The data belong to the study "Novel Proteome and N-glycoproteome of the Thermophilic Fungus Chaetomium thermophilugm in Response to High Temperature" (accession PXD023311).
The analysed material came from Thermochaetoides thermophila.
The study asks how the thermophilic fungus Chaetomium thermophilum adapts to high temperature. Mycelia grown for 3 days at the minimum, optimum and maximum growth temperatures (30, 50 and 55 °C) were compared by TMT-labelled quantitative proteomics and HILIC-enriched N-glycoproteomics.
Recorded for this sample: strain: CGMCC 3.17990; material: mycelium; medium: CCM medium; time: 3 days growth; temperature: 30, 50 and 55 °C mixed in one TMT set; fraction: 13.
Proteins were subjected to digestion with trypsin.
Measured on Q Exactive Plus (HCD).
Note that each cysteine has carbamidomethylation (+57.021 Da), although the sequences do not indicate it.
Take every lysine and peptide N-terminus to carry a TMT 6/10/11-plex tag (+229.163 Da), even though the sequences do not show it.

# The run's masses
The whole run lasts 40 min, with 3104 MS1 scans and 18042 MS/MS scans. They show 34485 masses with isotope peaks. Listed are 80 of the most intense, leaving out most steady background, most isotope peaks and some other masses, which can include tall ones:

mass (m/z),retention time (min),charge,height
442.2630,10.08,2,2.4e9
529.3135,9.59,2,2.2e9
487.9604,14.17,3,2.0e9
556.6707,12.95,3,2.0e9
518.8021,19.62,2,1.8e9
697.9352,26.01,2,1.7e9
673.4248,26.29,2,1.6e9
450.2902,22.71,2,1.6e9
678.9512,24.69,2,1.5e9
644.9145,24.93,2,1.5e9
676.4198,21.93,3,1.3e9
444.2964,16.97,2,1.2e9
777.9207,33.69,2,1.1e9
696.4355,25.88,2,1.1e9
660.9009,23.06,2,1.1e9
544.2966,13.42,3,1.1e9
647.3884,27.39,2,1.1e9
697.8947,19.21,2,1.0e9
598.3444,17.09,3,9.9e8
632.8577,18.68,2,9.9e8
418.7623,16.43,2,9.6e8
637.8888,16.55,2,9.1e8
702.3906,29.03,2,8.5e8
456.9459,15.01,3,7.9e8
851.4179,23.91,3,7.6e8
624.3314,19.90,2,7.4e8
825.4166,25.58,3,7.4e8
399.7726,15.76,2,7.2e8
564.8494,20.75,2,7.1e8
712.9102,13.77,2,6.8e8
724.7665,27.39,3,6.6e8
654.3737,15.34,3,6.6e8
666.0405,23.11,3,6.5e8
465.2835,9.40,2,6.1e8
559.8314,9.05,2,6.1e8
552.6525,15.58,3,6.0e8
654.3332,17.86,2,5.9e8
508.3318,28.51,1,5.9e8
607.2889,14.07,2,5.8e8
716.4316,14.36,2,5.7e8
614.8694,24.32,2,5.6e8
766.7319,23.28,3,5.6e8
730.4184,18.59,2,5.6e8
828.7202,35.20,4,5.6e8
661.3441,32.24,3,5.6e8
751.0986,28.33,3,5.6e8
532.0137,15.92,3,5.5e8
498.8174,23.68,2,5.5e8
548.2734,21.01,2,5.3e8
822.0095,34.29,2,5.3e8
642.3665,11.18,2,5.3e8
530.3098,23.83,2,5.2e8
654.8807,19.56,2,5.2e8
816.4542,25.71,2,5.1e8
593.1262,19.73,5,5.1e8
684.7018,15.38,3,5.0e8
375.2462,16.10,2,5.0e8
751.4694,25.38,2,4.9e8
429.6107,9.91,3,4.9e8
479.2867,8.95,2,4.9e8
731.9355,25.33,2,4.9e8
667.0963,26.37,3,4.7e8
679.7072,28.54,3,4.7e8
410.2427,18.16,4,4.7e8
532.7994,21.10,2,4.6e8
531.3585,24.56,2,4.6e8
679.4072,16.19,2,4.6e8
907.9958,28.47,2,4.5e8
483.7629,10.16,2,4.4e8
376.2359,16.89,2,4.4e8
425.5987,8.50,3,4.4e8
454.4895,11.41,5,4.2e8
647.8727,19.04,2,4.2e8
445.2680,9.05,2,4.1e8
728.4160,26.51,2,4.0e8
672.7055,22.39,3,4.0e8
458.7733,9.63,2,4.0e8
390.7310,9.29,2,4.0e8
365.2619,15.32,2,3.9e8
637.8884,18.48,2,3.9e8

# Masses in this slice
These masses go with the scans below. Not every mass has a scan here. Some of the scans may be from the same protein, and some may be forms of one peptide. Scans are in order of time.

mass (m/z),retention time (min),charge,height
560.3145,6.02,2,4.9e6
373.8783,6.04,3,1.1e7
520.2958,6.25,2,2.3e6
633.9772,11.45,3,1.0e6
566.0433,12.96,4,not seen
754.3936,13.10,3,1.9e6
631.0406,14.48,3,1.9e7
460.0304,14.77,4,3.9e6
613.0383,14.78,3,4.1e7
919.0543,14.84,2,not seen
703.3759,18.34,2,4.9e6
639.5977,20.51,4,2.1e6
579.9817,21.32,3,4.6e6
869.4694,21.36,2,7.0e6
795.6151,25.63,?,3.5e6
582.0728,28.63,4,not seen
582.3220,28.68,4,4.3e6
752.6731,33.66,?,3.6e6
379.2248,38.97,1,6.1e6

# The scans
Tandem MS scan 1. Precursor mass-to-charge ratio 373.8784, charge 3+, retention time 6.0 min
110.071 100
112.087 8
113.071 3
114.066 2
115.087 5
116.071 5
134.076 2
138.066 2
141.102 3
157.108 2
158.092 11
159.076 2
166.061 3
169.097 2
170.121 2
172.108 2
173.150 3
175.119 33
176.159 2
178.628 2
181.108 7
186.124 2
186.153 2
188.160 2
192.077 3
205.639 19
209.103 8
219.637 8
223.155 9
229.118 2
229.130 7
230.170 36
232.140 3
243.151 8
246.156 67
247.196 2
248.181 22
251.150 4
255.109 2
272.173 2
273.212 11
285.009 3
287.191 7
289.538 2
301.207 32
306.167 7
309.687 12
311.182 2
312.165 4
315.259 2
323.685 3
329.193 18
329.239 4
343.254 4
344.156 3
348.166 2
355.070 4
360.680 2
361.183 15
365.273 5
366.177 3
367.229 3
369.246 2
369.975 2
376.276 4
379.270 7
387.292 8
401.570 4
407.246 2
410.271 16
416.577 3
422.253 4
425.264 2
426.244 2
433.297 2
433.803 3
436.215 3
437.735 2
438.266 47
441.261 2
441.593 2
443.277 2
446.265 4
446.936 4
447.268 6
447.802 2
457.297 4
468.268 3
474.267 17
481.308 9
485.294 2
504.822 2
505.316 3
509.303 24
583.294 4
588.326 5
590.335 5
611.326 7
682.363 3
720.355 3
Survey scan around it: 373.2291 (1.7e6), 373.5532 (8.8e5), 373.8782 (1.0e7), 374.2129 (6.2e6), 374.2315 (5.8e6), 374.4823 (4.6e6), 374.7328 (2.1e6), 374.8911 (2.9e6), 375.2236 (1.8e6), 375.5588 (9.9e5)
Marked peaks: 110.071 immonium H, 246.156 y2, 438.266 b2, 230.170 tag ion, 175.119 y1, 301.207 b1, 509.303 b3, 474.267 y4, 410.271 a2, 361.183 y3, 158.092 y1-17, 273.212 a1, 481.308 a3, 223.155 internal HI-28, 219.637 b2^2, 112.087 immonium R-17, 209.103 internal HA, 611.326 y5, 181.108 internal HA-28, 306.167 y5^2, 229.130 y2-17, 251.150 internal HI, 344.156 y3-17, 682.363 y6, 323.685 b4^2, 366.177 internal HID, 229.118 internal ID, 157.108 y1-18, 437.735 b6^2
Putative peptide: AHAHIDAR, probability 0.99
Protein: alpha-glucosidase (CTHT_0064960, G0SG42, Chaetomium thermophilum)

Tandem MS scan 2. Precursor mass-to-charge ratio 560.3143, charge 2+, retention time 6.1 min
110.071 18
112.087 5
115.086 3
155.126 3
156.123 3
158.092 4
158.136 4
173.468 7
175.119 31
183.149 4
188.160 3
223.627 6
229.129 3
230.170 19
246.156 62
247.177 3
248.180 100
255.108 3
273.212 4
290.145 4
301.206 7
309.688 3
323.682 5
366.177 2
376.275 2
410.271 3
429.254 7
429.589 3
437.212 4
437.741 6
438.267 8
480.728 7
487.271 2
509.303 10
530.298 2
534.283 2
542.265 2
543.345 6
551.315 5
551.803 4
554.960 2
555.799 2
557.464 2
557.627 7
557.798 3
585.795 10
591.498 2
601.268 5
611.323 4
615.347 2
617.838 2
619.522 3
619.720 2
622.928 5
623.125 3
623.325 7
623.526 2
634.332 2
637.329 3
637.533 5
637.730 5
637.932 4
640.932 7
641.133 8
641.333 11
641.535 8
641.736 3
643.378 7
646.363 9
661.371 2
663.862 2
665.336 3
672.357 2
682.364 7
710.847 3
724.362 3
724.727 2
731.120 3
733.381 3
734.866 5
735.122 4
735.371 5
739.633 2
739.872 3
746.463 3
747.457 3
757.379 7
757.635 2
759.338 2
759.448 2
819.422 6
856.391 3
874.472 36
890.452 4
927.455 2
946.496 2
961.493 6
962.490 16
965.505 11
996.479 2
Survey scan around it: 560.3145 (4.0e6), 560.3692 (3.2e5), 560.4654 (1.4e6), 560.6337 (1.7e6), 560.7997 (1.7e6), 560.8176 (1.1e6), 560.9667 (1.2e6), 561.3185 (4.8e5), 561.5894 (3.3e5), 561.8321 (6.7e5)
The same neutral mass as scan 1, in a different charge state and at about the same time. Shared peaks include that scan's b2, b3, b4^2, b6^2, y1, y2, y5 and y6.
Marked peaks: 246.156 y2, 874.472 b6, 175.119 y1, 230.170 tag ion, 110.071 immonium H, 509.303 b3, 646.363 b4, 438.267 b2, 682.364 y6, 301.206 b1, 437.741 b6^2, 819.422 y7, 323.682 b4^2, 551.315 precursor-18^2, 112.087 immonium R-17, 273.212 a1, 611.323 y5, 551.803 precursor-17^2, 158.092 y1-17, 437.212 internal AHID, 229.129 y2-17, 665.336 y6-17, 410.271 a2, 366.177 internal HID, 759.448 b5
Putative peptide: AHAHIDAR, probability 0.99
Protein: alpha-glucosidase (CTHT_0064960, G0SG42, Chaetomium thermophilum)

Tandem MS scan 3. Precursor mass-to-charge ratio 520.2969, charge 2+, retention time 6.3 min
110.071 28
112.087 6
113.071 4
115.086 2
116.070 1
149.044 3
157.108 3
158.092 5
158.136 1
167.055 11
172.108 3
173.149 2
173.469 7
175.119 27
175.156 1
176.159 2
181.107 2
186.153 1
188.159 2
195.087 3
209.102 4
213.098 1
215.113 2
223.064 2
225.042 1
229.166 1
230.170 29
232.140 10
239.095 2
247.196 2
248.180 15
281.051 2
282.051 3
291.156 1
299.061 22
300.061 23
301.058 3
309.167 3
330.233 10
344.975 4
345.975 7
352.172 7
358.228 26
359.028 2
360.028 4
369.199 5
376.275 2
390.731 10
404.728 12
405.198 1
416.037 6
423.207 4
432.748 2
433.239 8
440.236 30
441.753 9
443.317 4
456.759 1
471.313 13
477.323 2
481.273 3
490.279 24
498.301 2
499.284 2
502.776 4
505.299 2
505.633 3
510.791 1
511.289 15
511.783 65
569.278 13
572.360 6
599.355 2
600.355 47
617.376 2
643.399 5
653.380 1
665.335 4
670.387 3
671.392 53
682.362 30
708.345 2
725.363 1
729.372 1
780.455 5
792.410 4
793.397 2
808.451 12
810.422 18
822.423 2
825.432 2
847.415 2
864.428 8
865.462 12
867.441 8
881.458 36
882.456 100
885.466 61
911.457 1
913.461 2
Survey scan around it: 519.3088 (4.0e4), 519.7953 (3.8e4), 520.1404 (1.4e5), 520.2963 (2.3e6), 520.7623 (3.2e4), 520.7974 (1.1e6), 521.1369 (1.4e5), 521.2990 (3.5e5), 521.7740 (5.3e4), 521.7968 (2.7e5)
Marked peaks: 511.783 precursor-17^2, 671.392 b4, 600.355 b3, 440.236 y4, 682.362 y6, 230.170 tag ion, 110.071 immonium H, 175.119 y1, 358.228 b1, 511.289 precursor-18^2, 569.278 y5, 471.313 b2, 404.728 b5^2, 808.451 b5, 330.233 a1, 232.140 y2, 433.239 b6^2, 352.172 y3-17, 112.087 immonium R-17, 572.360 a3, 643.399 a4, 369.199 y3, 780.455 a5, 158.092 y1-17, 209.102 internal AH, 423.207 y4-17, 443.317 a2, 665.335 y6-17, 157.108 y1-18, 195.087 internal HG, 215.113 y2-17, 181.107 internal AH-28, 653.380 b4-18
Putative peptide: QLEAHGR, probability 0.99
Protein: alpha-glucosidase (CTHT_0064960, G0SG42, Chaetomium thermophilum)

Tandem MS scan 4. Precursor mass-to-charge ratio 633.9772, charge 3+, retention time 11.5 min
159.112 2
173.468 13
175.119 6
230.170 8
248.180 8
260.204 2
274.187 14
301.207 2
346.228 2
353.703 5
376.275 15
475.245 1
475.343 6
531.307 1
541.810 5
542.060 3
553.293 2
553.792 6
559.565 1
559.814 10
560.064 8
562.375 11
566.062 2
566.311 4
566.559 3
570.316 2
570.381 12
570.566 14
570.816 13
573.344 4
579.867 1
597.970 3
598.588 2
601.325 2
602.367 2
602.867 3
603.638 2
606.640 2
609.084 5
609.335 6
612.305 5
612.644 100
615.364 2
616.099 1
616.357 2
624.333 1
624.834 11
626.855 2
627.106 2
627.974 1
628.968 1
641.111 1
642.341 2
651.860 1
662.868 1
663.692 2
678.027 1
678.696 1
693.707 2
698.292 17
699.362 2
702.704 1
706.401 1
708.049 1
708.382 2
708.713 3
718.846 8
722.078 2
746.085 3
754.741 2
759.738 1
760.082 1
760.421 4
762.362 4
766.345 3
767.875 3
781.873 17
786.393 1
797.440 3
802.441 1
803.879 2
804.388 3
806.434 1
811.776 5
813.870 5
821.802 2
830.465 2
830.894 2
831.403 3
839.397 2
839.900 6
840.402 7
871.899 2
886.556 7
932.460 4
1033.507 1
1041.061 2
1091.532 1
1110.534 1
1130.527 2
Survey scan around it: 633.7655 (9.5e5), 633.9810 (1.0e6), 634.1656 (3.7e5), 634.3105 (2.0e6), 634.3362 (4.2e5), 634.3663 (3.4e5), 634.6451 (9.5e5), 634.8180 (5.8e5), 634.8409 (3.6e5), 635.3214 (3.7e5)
Marked peaks: 612.644 precursor-64^3, 274.187 y2, 230.170 tag ion, 718.846 y15^2, 175.119 y1, 813.870 b15^2, 353.703 y5^2, 762.362 y16^2, 932.460 y8-17, 1130.527 b12-64, 642.341 b6-64, 699.362 b7-64, 786.393 b8-64, 1033.507 y9-17, 475.245 y8^2, 706.401 y5, 627.974 precursor-18^3
Putative peptide: M(+15.99)SGGGAGSTGADRFEVR, probability 0.70
Protein: Uncharacterized protein (CTHT_0033390, G0S5R9, Chaetomium thermophilum), if the peptide is right

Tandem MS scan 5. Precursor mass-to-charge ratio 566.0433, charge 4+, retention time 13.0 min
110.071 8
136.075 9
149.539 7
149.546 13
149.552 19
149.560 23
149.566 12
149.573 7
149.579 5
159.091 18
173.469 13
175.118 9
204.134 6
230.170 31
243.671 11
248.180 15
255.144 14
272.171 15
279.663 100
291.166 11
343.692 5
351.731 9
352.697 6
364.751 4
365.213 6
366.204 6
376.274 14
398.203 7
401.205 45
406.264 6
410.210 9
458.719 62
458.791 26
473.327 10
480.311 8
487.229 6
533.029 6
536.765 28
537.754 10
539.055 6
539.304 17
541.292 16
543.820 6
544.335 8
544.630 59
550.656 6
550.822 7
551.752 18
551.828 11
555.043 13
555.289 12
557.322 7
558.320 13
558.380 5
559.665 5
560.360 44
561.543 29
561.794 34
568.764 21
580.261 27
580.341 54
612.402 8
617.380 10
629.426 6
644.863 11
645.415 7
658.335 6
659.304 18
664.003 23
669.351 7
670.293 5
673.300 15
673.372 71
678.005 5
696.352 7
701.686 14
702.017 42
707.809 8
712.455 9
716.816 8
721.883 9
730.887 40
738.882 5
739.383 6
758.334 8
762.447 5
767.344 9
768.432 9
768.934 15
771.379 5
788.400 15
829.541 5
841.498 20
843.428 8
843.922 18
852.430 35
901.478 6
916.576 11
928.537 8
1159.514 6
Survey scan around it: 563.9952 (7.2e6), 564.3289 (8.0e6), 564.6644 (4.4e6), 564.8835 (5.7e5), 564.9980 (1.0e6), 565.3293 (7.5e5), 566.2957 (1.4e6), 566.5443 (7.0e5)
Marked peaks: 279.663 b3^2, 673.372 y10^2, 458.719 b6^2, 580.341 y8^2, 401.205 b5^2, 730.887 y11^2, 852.430 y13^2, 561.794 precursor-17^4, 230.170 tag ion, 561.543 precursor-18^4, 580.261 b9^2, 458.791 y6^2, 664.003 b14^3, 551.752 b8^2, 843.922 y13-17^2, 159.091 immonium W, 541.292 b3-17, 272.171 y2, 788.400 y12^2, 673.300 b10^2, 255.144 y2-17, 558.320 b3, 551.828 y7^2, 644.863 y9^2, 916.576 y6, 767.344 b12^2, 175.118 y1, 721.883 y11-18^2, 843.428 y13-18^2, 758.334 b12-18^2, 707.809 b11-18^2, 612.402 y3-17, 716.816 b11^2, 645.415 internal STVK, 696.352 b15^3, 669.351 b4-17, 487.229 b7^2, 1159.514 b9, 629.426 y3, 343.692 b4^2, 829.541 y5, 558.380 internal TVK, 364.751 y4^2
Putative peptide: RGDQDDGEGWSTVKPR, probability 0.90
Protein: Uncharacterized protein (CTHT_0033390, G0S5R9, Chaetomium thermophilum)

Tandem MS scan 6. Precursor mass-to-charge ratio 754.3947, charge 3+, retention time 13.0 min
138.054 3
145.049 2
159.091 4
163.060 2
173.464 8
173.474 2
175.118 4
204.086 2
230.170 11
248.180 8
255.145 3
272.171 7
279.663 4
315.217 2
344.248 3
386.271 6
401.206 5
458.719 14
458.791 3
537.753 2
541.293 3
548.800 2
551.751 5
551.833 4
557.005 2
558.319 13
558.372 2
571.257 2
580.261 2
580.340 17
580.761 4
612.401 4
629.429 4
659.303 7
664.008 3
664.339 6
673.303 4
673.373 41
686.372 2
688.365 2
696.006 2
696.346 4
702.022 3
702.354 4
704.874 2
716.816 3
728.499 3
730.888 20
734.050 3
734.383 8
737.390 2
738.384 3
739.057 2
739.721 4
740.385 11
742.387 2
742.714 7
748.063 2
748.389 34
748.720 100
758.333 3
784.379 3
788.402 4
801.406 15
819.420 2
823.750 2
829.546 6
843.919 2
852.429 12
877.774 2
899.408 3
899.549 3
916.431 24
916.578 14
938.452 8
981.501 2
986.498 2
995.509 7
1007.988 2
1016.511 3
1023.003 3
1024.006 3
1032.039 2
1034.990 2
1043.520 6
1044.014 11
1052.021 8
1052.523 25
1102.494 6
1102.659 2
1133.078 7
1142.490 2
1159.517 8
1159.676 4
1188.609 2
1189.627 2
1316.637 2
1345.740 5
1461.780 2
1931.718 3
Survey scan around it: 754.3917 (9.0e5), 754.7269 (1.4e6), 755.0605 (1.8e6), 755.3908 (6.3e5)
The same neutral mass as scan 5, in a different charge state and at about the same time. Recurring here: scan 5's y6, y6^2, y7^2, y8^2, y10^2, y11^2, y12^2 and y13^2.
Marked peaks: 748.720 precursor-17^3, 673.373 y10^2, 748.389 precursor-18^3, 916.431 b6, 730.888 y11^2, 580.340 y8^2, 801.406 b5, 458.719 b6^2, 916.578 y6, 558.319 b3, 852.429 y13^2, 230.170 tag ion, 938.452 y15^2, 1159.517 b9, 995.509 b14^2, 272.171 y2, 1102.494 b8, 829.546 y5, 386.271 b1, 401.206 b5^2, 551.751 b8^2, 1345.740 y10, 159.091 immonium W, 673.303 b10^2, 279.663 b3^2, 629.429 y3, 788.402 y12^2, 551.833 y7^2, 175.118 y1, 612.401 y3-17, 1159.676 y8, 458.791 y6^2, 784.379 b5-17, 899.549 y6-17, 728.499 y4, 899.408 b6-17, 716.816 b11^2, 758.333 b12-18^2, 255.145 y2-17, 541.293 b3-17, 315.217 y3^2, 986.498 b14-18^2, 1102.659 y7, 580.261 b9^2, 571.257 b9-18^2, 843.919 y13-17^2, 1142.490 b9-17, 686.372 b4
Putative peptide: RGDQDDGEGWSTVKPR, probability 0.99
Protein: Uncharacterized protein (CTHT_0033390, G0S5R9, Chaetomium thermophilum)

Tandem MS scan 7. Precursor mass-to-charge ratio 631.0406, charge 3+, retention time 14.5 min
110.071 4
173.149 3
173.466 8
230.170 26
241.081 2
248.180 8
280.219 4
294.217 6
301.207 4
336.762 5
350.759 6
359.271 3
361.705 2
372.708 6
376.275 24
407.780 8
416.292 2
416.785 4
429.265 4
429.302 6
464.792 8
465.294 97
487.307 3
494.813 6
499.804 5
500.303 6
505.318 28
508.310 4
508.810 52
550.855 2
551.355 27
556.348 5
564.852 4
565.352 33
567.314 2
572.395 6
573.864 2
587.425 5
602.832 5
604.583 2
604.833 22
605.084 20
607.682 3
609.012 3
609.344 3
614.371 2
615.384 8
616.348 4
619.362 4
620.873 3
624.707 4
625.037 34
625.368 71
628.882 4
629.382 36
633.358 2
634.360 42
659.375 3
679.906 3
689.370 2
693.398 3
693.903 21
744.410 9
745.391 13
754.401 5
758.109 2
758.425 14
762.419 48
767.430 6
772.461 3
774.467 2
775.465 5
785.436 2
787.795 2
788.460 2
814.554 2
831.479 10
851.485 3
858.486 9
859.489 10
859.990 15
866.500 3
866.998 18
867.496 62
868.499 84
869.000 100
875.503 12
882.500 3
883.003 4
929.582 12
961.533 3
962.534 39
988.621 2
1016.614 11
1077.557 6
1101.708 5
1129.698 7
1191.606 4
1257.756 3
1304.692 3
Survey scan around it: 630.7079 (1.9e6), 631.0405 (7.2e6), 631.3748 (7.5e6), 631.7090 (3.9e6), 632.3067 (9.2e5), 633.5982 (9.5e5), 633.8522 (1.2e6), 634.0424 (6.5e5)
Marked peaks: 465.294 b4^2, 625.368 precursor-17^3, 508.810 b5^2, 762.419 y4, 634.360 y3, 962.534 y6, 629.382 b7^2, 625.037 precursor-18^3, 565.352 b6^2, 505.318 y2, 230.170 tag ion, 376.275 y1, 693.903 b8^2, 758.425 b9^2, 745.391 y4-17, 929.582 b4, 875.503 y5, 1016.614 b5, 744.410 y4-18, 407.780 b3^2, 1129.698 b6, 294.217 b1^2, 350.759 b2^2, 372.708 y4-18^2, 1077.557 y7, 500.303 b5-18^2+i, 556.348 b6-18^2, 587.425 b1, 499.804 b5-18^2, 1101.708 a6, 1191.606 y8, 616.348 y3-18, 1257.756 b7, 487.307 y2-18, 620.873 b7-17^2, 1304.692 y9, 814.554 b3, 988.621 a5
Putative peptide: KLNDSIQEEK, probability 0.99
Protein: Uncharacterized protein (CTHT_0059960, G0SEW7, Chaetomium thermophilum)

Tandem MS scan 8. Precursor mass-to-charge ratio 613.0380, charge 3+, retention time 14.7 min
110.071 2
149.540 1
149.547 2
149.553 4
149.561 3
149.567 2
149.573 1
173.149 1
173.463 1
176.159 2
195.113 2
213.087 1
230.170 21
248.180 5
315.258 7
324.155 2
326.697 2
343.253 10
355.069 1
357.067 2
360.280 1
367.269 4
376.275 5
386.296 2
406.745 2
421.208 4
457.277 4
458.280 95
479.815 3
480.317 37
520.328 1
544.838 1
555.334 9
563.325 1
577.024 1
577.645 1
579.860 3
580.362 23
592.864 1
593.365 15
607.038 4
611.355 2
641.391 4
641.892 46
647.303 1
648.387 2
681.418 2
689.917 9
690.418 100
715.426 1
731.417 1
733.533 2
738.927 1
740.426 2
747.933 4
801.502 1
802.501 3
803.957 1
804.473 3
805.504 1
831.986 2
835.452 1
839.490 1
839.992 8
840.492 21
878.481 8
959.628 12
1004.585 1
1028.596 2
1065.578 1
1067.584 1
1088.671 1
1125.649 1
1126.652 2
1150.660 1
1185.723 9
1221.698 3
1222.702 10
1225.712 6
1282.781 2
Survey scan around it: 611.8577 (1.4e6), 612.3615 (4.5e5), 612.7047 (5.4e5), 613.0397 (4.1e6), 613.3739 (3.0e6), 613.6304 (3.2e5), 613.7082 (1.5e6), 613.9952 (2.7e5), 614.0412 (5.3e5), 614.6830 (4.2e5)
Marked peaks: 690.418 y8^2, 458.280 b2, 641.892 y7^2, 480.317 y4^2, 230.170 tag ion, 593.365 y6^2, 959.628 y4, 343.253 b1, 1185.723 y6, 555.334 b3, 878.481 b6, 315.258 a1, 376.275 y1, 367.269 y2^2, 421.208 internal PPPE, 747.933 y9^2, 607.038 precursor-18^3, 1282.781 y7, 195.113 internal PP, 733.533 y2, 324.155 internal PPE, 681.418 y8-18^2, 1088.671 y5, 731.417 b9^2, 544.838 y5^2, 738.927 y9-18^2, 213.087 internal DP, 647.303 internal PPPEPE
Putative peptide: IDPPPEPEKK, probability 0.99
Protein: alpha-glucosidase (CTHT_0064960, G0SG42, Chaetomium thermophilum)

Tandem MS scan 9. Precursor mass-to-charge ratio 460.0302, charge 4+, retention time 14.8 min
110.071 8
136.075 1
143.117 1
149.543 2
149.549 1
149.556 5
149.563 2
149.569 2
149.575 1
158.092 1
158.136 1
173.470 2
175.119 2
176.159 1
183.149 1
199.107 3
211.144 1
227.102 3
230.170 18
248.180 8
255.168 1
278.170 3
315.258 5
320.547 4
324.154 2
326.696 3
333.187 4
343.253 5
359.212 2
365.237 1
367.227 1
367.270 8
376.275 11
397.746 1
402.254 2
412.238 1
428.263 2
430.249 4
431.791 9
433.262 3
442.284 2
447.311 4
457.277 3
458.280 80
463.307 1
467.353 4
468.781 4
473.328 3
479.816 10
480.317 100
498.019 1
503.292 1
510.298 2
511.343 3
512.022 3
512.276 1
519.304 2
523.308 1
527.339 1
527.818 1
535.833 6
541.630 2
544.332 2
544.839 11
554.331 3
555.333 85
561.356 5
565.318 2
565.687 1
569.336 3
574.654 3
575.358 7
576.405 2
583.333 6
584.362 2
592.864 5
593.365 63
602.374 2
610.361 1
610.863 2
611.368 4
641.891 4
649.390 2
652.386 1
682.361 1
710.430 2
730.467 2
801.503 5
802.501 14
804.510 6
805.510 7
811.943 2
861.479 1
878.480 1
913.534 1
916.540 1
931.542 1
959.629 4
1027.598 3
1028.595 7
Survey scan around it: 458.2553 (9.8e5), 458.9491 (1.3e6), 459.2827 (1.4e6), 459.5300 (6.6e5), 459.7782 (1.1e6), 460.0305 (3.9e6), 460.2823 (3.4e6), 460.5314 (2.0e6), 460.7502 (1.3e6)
Same neutral mass as scan 8, in a different charge state and at about the same time. The peaks in common include scan 8's b6, y1, y2^2, y4, y4^2, y5^2, y6^2 and y7^2.
Marked peaks: 480.317 y4^2, 555.333 b3, 458.280 b2, 593.365 y6^2, 230.170 tag ion, 544.839 y5^2, 376.275 y1, 431.791 y3^2, 367.270 y2^2, 535.833 y5-18^2, 315.258 a1, 343.253 b1, 320.547 y4^3, 959.629 y4, 641.891 y7^2, 227.102 internal PE, 199.107 internal PE-28, 428.263 y7^3, 584.362 y6-18^2, 324.154 internal PPE, 878.480 b6, 527.339 a3, 652.386 b4
Putative peptide: IDPPPEPEKK, probability 0.99
Protein: alpha-glucosidase (CTHT_0064960, G0SG42, Chaetomium thermophilum)

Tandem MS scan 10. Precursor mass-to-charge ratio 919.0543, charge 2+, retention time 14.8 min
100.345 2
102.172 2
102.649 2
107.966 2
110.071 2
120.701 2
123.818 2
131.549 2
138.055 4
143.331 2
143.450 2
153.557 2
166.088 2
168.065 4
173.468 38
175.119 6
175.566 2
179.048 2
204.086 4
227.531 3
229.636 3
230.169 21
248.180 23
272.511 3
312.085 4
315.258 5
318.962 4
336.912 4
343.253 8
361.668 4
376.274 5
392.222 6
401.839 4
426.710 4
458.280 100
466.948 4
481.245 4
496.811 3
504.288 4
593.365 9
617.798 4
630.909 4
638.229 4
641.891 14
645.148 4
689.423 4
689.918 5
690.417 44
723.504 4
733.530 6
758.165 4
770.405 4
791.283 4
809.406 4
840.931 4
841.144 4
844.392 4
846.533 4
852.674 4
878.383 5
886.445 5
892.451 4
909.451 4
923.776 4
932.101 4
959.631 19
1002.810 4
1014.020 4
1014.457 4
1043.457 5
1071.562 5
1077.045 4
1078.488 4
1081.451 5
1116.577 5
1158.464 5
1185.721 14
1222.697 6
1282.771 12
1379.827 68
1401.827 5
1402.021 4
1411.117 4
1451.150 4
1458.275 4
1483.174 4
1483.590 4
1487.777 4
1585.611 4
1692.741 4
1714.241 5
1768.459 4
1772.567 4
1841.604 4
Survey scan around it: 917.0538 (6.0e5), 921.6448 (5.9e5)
Same neutral mass as scan 8, in a different charge state and at about the same time. Recurring here: that scan's y1, y2, y4, y6, y6^2, y7, y7^2 and y8^2.
Marked peaks: 458.280 b2, 1379.827 y8, 690.417 y8^2, 230.169 tag ion, 959.631 y4, 1185.721 y6, 641.891 y7^2, 1282.771 y7, 593.365 y6^2, 343.253 b1, 733.530 y2, 376.274 y1, 315.258 a1
Putative peptide: IDPPPEPEKK, probability 0.99
Protein: alpha-glucosidase (CTHT_0064960, G0SG42, Chaetomium thermophilum)

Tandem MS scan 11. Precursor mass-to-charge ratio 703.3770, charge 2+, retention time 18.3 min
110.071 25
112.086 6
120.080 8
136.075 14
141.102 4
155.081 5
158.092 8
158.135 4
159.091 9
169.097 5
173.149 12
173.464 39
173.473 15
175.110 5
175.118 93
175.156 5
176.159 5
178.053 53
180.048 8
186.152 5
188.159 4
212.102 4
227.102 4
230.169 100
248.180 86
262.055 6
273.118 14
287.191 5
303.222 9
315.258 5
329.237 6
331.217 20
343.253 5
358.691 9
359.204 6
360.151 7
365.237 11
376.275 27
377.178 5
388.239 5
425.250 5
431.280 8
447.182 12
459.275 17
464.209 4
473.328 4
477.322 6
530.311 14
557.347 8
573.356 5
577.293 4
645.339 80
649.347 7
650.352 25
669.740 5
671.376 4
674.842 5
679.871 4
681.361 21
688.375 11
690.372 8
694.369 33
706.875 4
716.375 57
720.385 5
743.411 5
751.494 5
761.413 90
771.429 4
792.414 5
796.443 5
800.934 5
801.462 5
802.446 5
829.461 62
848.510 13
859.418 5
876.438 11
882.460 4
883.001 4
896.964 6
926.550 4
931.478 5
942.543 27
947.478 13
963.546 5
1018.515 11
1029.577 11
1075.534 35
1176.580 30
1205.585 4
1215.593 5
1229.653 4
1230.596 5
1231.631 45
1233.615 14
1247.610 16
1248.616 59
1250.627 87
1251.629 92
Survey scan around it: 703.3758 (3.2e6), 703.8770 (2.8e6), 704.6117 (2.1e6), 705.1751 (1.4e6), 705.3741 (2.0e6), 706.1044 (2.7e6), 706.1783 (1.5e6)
Marked peaks: 230.169 tag ion, 175.118 y1, 761.413 y7, 645.339 b5, 829.461 b7, 716.375 b6, 1231.631 b11, 1075.534 y11, 694.369 precursor-18^2, 942.543 b8, 331.217 b1, 459.275 b3, 273.118 y2-17, 530.311 b4, 947.478 y9, 447.182 y4-17, 1029.577 b9, 876.438 y8, 1018.515 y10, 303.222 a1, 158.092 y1-17, 431.280 a3, 690.372 y6, 360.151 y3-17, 112.086 immonium R-17, 377.178 y3, 388.239 b2, 801.462 a7, 859.418 y8-17, 464.209 y4, 577.293 y5
Putative peptide: TGAADALLSSDR, probability 0.99
Protein: Uncharacterized protein (CTHT_0059960, G0SEW7, Chaetomium thermophilum)

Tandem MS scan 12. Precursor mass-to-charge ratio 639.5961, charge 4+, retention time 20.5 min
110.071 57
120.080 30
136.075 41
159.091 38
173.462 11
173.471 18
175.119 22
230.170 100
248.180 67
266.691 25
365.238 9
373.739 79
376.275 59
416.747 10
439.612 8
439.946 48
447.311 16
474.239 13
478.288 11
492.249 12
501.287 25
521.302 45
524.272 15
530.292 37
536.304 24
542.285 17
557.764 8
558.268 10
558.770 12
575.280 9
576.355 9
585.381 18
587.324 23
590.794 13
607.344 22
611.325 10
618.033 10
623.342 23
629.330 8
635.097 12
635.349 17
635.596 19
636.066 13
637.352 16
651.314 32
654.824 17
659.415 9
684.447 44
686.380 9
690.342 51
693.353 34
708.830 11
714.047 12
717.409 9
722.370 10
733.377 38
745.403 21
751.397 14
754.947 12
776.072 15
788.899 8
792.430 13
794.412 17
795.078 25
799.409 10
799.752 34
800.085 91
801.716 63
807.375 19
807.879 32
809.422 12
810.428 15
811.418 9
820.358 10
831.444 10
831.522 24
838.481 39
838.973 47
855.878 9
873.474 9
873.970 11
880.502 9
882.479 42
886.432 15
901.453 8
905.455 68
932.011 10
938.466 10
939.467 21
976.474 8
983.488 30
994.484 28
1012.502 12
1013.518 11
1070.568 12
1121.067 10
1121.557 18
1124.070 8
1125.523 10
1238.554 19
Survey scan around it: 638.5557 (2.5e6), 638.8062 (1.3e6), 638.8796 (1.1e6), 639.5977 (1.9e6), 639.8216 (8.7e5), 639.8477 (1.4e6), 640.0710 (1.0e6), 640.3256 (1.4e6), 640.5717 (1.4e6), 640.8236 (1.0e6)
Marked peaks: 230.170 tag ion, 373.739 y4^2, 905.455 b11^2, 376.275 y1, 439.946 y7^3, 521.302 y9^3, 882.479 y11^2, 136.075 immonium Y, 159.091 immonium W, 530.292 b2, 693.353 b3, 994.484 b6, 266.691 y2^2, 1238.554 b8, 635.596 precursor-18^4+2i, 635.349 precursor-18^4+i, 792.430 b4, 1070.568 y14^2, 635.097 precursor-18^4, 714.047 y14^3, 1012.502 b13^2, 873.970 y11-17^2, 478.288 y8^3, 932.011 y12^2, 873.474 y11-18^2, 659.415 y7^2, 976.474 b6-18
Putative peptide: WNYVSDEDVKDVDRK, probability 0.99
Protein: alpha-glucosidase (CTHT_0064960, G0SG42, Chaetomium thermophilum)

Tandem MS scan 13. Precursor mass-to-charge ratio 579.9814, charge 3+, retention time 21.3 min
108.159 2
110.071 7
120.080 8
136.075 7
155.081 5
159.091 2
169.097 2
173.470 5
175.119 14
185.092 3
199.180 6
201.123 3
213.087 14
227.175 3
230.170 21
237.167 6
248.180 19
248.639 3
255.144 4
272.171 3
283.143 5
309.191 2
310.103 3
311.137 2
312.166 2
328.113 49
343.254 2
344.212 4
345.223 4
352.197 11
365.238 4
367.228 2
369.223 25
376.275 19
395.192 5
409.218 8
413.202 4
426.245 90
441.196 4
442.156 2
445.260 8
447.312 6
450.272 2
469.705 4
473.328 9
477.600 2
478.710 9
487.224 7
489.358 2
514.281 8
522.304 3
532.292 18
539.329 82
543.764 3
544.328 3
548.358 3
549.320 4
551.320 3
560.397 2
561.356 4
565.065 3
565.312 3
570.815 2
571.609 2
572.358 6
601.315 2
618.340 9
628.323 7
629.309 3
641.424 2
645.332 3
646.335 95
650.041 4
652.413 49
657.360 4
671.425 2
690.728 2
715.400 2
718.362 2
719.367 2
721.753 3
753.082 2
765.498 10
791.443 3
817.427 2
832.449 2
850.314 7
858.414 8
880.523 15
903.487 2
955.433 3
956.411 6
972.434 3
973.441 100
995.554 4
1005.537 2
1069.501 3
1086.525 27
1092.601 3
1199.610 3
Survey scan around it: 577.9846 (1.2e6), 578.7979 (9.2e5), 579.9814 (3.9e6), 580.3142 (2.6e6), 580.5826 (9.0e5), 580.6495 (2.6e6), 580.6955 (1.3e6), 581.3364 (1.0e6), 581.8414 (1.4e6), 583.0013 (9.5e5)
Marked peaks: 973.441 b7, 646.335 b4, 426.245 y4, 539.329 y5, 328.113 internal PDD, 652.413 y6, 1086.525 b8, 369.223 y3, 230.170 tag ion, 532.292 b3, 880.523 y8, 175.119 y1, 213.087 internal PD, 352.197 y3-17, 765.498 y7, 618.340 a4, 445.260 b2, 409.218 y4-17, 514.281 b3-18, 858.414 b6, 628.323 b4-18, 956.411 b7-17, 199.180 internal II-28, 155.081 internal GP, 344.212 b1, 441.196 internal PDDI, 255.144 y2-17, 995.554 y9, 1199.610 b9, 1092.601 y10, 1069.501 b8-17, 272.171 y2, 955.433 b7-18, 185.092 internal PD-28, 629.309 b4-17, 227.175 internal II, 522.304 y5-17, 442.156 internal NPDD
Putative peptide: NTSNPDDIILGPPR, probability 0.99
Protein: Uncharacterized protein (CTHT_0033390, G0S5R9, Chaetomium thermophilum)

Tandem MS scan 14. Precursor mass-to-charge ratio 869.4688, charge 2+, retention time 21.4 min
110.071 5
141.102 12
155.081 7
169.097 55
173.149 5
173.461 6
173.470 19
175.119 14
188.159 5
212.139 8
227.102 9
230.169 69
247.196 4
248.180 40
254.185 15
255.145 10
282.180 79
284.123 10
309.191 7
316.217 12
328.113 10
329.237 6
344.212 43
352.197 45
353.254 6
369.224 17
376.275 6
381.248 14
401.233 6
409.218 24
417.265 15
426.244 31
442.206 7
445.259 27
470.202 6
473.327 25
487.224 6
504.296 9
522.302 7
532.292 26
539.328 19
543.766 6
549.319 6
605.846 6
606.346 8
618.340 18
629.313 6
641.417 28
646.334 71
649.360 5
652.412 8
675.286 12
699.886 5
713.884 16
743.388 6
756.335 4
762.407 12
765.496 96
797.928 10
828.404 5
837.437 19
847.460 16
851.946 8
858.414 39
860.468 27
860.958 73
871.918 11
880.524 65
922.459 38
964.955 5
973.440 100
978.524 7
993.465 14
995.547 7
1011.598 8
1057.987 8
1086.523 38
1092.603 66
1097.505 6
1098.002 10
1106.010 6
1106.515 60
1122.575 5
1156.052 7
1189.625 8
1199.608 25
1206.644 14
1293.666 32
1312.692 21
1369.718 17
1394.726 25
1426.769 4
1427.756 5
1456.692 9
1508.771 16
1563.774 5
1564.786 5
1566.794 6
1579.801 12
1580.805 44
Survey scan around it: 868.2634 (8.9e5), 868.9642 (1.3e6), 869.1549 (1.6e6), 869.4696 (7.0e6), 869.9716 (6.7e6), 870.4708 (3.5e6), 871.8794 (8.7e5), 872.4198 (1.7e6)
Same neutral mass as scan 13, in a different charge state and at about the same time. Recurring here: that scan's y3, y4, y5, y6, y7, y8, y9 and y10.
Marked peaks: 973.440 b7, 765.496 y7, 860.958 precursor-17^2, 646.334 b4, 230.169 tag ion, 1092.603 y10, 880.524 y8, 352.197 y3-17, 344.212 b1, 858.414 b6, 1086.523 b8, 1293.666 y12, 426.244 y4, 445.259 b2, 860.468 precursor-18^2, 532.292 b3, 1199.608 b9, 1394.726 y13, 409.218 y4-17, 1312.692 b10, 539.328 y5, 618.340 a4, 1369.718 b11, 369.224 y3, 417.265 a2, 381.248 internal ILGP, 1206.644 y11, 175.119 y1, 316.217 a1, 255.145 y2-17, 328.113 internal PDD, 504.296 a3, 1189.625 y11-17, 652.412 y6, 978.524 y9-17, 522.302 y5-17, 155.081 internal GP, 995.547 y9, 743.388 b5, 629.313 b4-17
Putative peptide: NTSNPDDIILGPPR, probability 0.99
Protein: Uncharacterized protein (CTHT_0033390, G0S5R9, Chaetomium thermophilum)

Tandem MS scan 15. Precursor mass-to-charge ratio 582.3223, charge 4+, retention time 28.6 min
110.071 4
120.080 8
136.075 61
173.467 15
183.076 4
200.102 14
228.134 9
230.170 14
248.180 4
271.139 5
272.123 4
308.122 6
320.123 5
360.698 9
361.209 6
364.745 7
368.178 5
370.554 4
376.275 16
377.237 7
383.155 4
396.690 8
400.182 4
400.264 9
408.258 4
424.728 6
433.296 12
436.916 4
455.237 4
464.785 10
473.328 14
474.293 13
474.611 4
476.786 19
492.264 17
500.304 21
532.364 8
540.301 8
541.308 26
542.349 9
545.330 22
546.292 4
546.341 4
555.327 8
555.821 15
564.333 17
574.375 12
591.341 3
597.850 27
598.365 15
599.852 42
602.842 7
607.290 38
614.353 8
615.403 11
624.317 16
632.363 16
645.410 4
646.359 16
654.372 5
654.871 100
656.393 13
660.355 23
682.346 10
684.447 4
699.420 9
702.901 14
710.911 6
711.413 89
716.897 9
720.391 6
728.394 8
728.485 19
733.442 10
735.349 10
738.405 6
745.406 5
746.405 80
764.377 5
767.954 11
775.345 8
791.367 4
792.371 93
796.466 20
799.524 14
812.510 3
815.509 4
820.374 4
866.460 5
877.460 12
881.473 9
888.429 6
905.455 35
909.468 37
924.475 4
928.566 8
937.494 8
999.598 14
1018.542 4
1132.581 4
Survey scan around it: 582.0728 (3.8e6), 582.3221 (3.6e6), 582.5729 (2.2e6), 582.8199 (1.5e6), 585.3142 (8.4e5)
Marked peaks: 654.871 y8^2, 792.371 b5, 711.413 y9^2, 607.290 b3, 905.455 b6, 597.850 y7^2, 541.308 y6^2, 796.466 y11^2, 476.786 y5^2, 492.264 b2, 646.359 y8-17^2, 376.275 y1, 702.901 y9-17^2, 473.328 y2, 230.170 tag ion, 877.460 a6, 767.954 y10^2, 735.349 b4, 228.134 internal LN, 120.080 immonium F, 775.345 b5-17, 377.237 b1, 888.429 b6-17, 361.209 y6^3, 764.377 a5, 408.258 y4^2, 1018.542 b7, 474.611 y9^3, 815.509 y4, 1132.581 b8, 436.916 y8^3, 110.071 immonium H
Putative peptide: FN(+0.98)DQGLLNIEHWRPK, probability 0.99
Protein: alpha-glucosidase (CTHT_0064960, G0SG42, Chaetomium thermophilum)

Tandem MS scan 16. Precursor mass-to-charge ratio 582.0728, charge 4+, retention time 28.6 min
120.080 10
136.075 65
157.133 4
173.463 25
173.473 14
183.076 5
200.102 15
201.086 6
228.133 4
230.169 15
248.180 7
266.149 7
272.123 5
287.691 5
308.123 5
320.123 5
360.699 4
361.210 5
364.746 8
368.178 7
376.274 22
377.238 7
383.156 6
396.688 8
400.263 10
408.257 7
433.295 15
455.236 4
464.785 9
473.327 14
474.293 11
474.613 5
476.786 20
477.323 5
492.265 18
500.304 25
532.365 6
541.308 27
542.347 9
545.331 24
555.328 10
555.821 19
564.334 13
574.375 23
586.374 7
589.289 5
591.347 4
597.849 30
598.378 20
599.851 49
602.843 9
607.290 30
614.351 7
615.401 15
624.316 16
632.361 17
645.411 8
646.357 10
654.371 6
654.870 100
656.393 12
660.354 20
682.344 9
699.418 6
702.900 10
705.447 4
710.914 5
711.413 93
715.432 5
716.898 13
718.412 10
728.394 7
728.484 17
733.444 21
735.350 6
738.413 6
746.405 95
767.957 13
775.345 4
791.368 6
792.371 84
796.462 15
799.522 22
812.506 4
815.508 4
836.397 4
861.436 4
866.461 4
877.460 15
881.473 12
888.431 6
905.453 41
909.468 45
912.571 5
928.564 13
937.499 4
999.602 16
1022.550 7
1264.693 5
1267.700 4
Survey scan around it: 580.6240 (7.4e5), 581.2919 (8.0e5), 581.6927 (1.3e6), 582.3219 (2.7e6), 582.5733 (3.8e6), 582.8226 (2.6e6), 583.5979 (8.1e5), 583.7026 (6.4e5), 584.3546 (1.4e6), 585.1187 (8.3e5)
Compared with scan 15, this peptide measures about 1.00 Da lighter. The peaks in common include that scan's y6^2, y6^3, y7^2, y8^2, y9^2, y9^3, y10^2 and y11^2.
Marked peaks: 654.870 y8^2, 711.413 y9^2, 597.849 y7^2, 541.308 y6^2, 376.274 y1, 476.786 y5^2, 796.462 y11^2, 230.169 tag ion, 473.327 y2, 767.957 y10^2, 646.357 y8-17^2, 702.900 y9-17^2, 120.080 immonium F, 377.238 b1, 408.257 y4^2, 361.210 y6^3, 474.613 y9^3, 815.508 y4
Putative peptide: FNDQGLLNIEHWRPK, probability 0.90
Protein: alpha-glucosidase (CTHT_0064960, G0SG42, Chaetomium thermophilum)

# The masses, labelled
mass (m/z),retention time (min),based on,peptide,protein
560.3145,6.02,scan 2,AHAHIDAR,alpha-glucosidase (G0SG42)
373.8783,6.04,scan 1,AHAHIDAR,alpha-glucosidase (G0SG42)
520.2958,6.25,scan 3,QLEAHGR,alpha-glucosidase (G0SG42)
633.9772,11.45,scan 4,M(+15.99)SGGGAGSTGADRFEVR (uncertain),"Uncharacterized protein (G0S5R9), if the peptide is right"
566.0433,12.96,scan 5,RGDQDDGEGWSTVKPR,Uncharacterized protein (G0S5R9)
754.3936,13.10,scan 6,RGDQDDGEGWSTVKPR,Uncharacterized protein (G0S5R9)
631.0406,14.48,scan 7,KLNDSIQEEK,Uncharacterized protein (G0SEW7)
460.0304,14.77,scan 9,IDPPPEPEKK,alpha-glucosidase (G0SG42)
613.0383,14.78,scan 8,IDPPPEPEKK,alpha-glucosidase (G0SG42)
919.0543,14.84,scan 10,IDPPPEPEKK,alpha-glucosidase (G0SG42)
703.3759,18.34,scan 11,TGAADALLSSDR,Uncharacterized protein (G0SEW7)
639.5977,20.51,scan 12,WNYVSDEDVKDVDRK,alpha-glucosidase (G0SG42)
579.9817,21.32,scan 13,NTSNPDDIILGPPR,Uncharacterized protein (G0S5R9)
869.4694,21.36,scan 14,NTSNPDDIILGPPR,Uncharacterized protein (G0S5R9)
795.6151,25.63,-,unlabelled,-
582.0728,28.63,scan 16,FNDQGLLNIEHWRPK,alpha-glucosidase (G0SG42)
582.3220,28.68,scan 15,FN(+0.98)DQGLLNIEHWRPK,alpha-glucosidase (G0SG42)
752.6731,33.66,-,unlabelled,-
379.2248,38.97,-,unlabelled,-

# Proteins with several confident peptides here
- Scans 1, 2, 3, 8, 9, 10, 12, 15 and 16: 5 peptides of alpha-glucosidase (CTHT_0064960, G0SG42, Chaetomium thermophilum). These scans cover residues 196-220, 415-429, 469-475 and 690-697 of its 977 residues.
- Scans 5, 6, 13 and 14: 2 peptides of Uncharacterized protein (CTHT_0033390, G0S5R9, Chaetomium thermophilum). These scans cover residues 75-88 and 153-168 of its 885 residues. Scan 4 may belong here too.
- Scans 7 and 11: 2 peptides of Uncharacterized protein (CTHT_0059960, G0SEW7, Chaetomium thermophilum). These scans cover residues 347-356 and 624-635 of its 888 residues.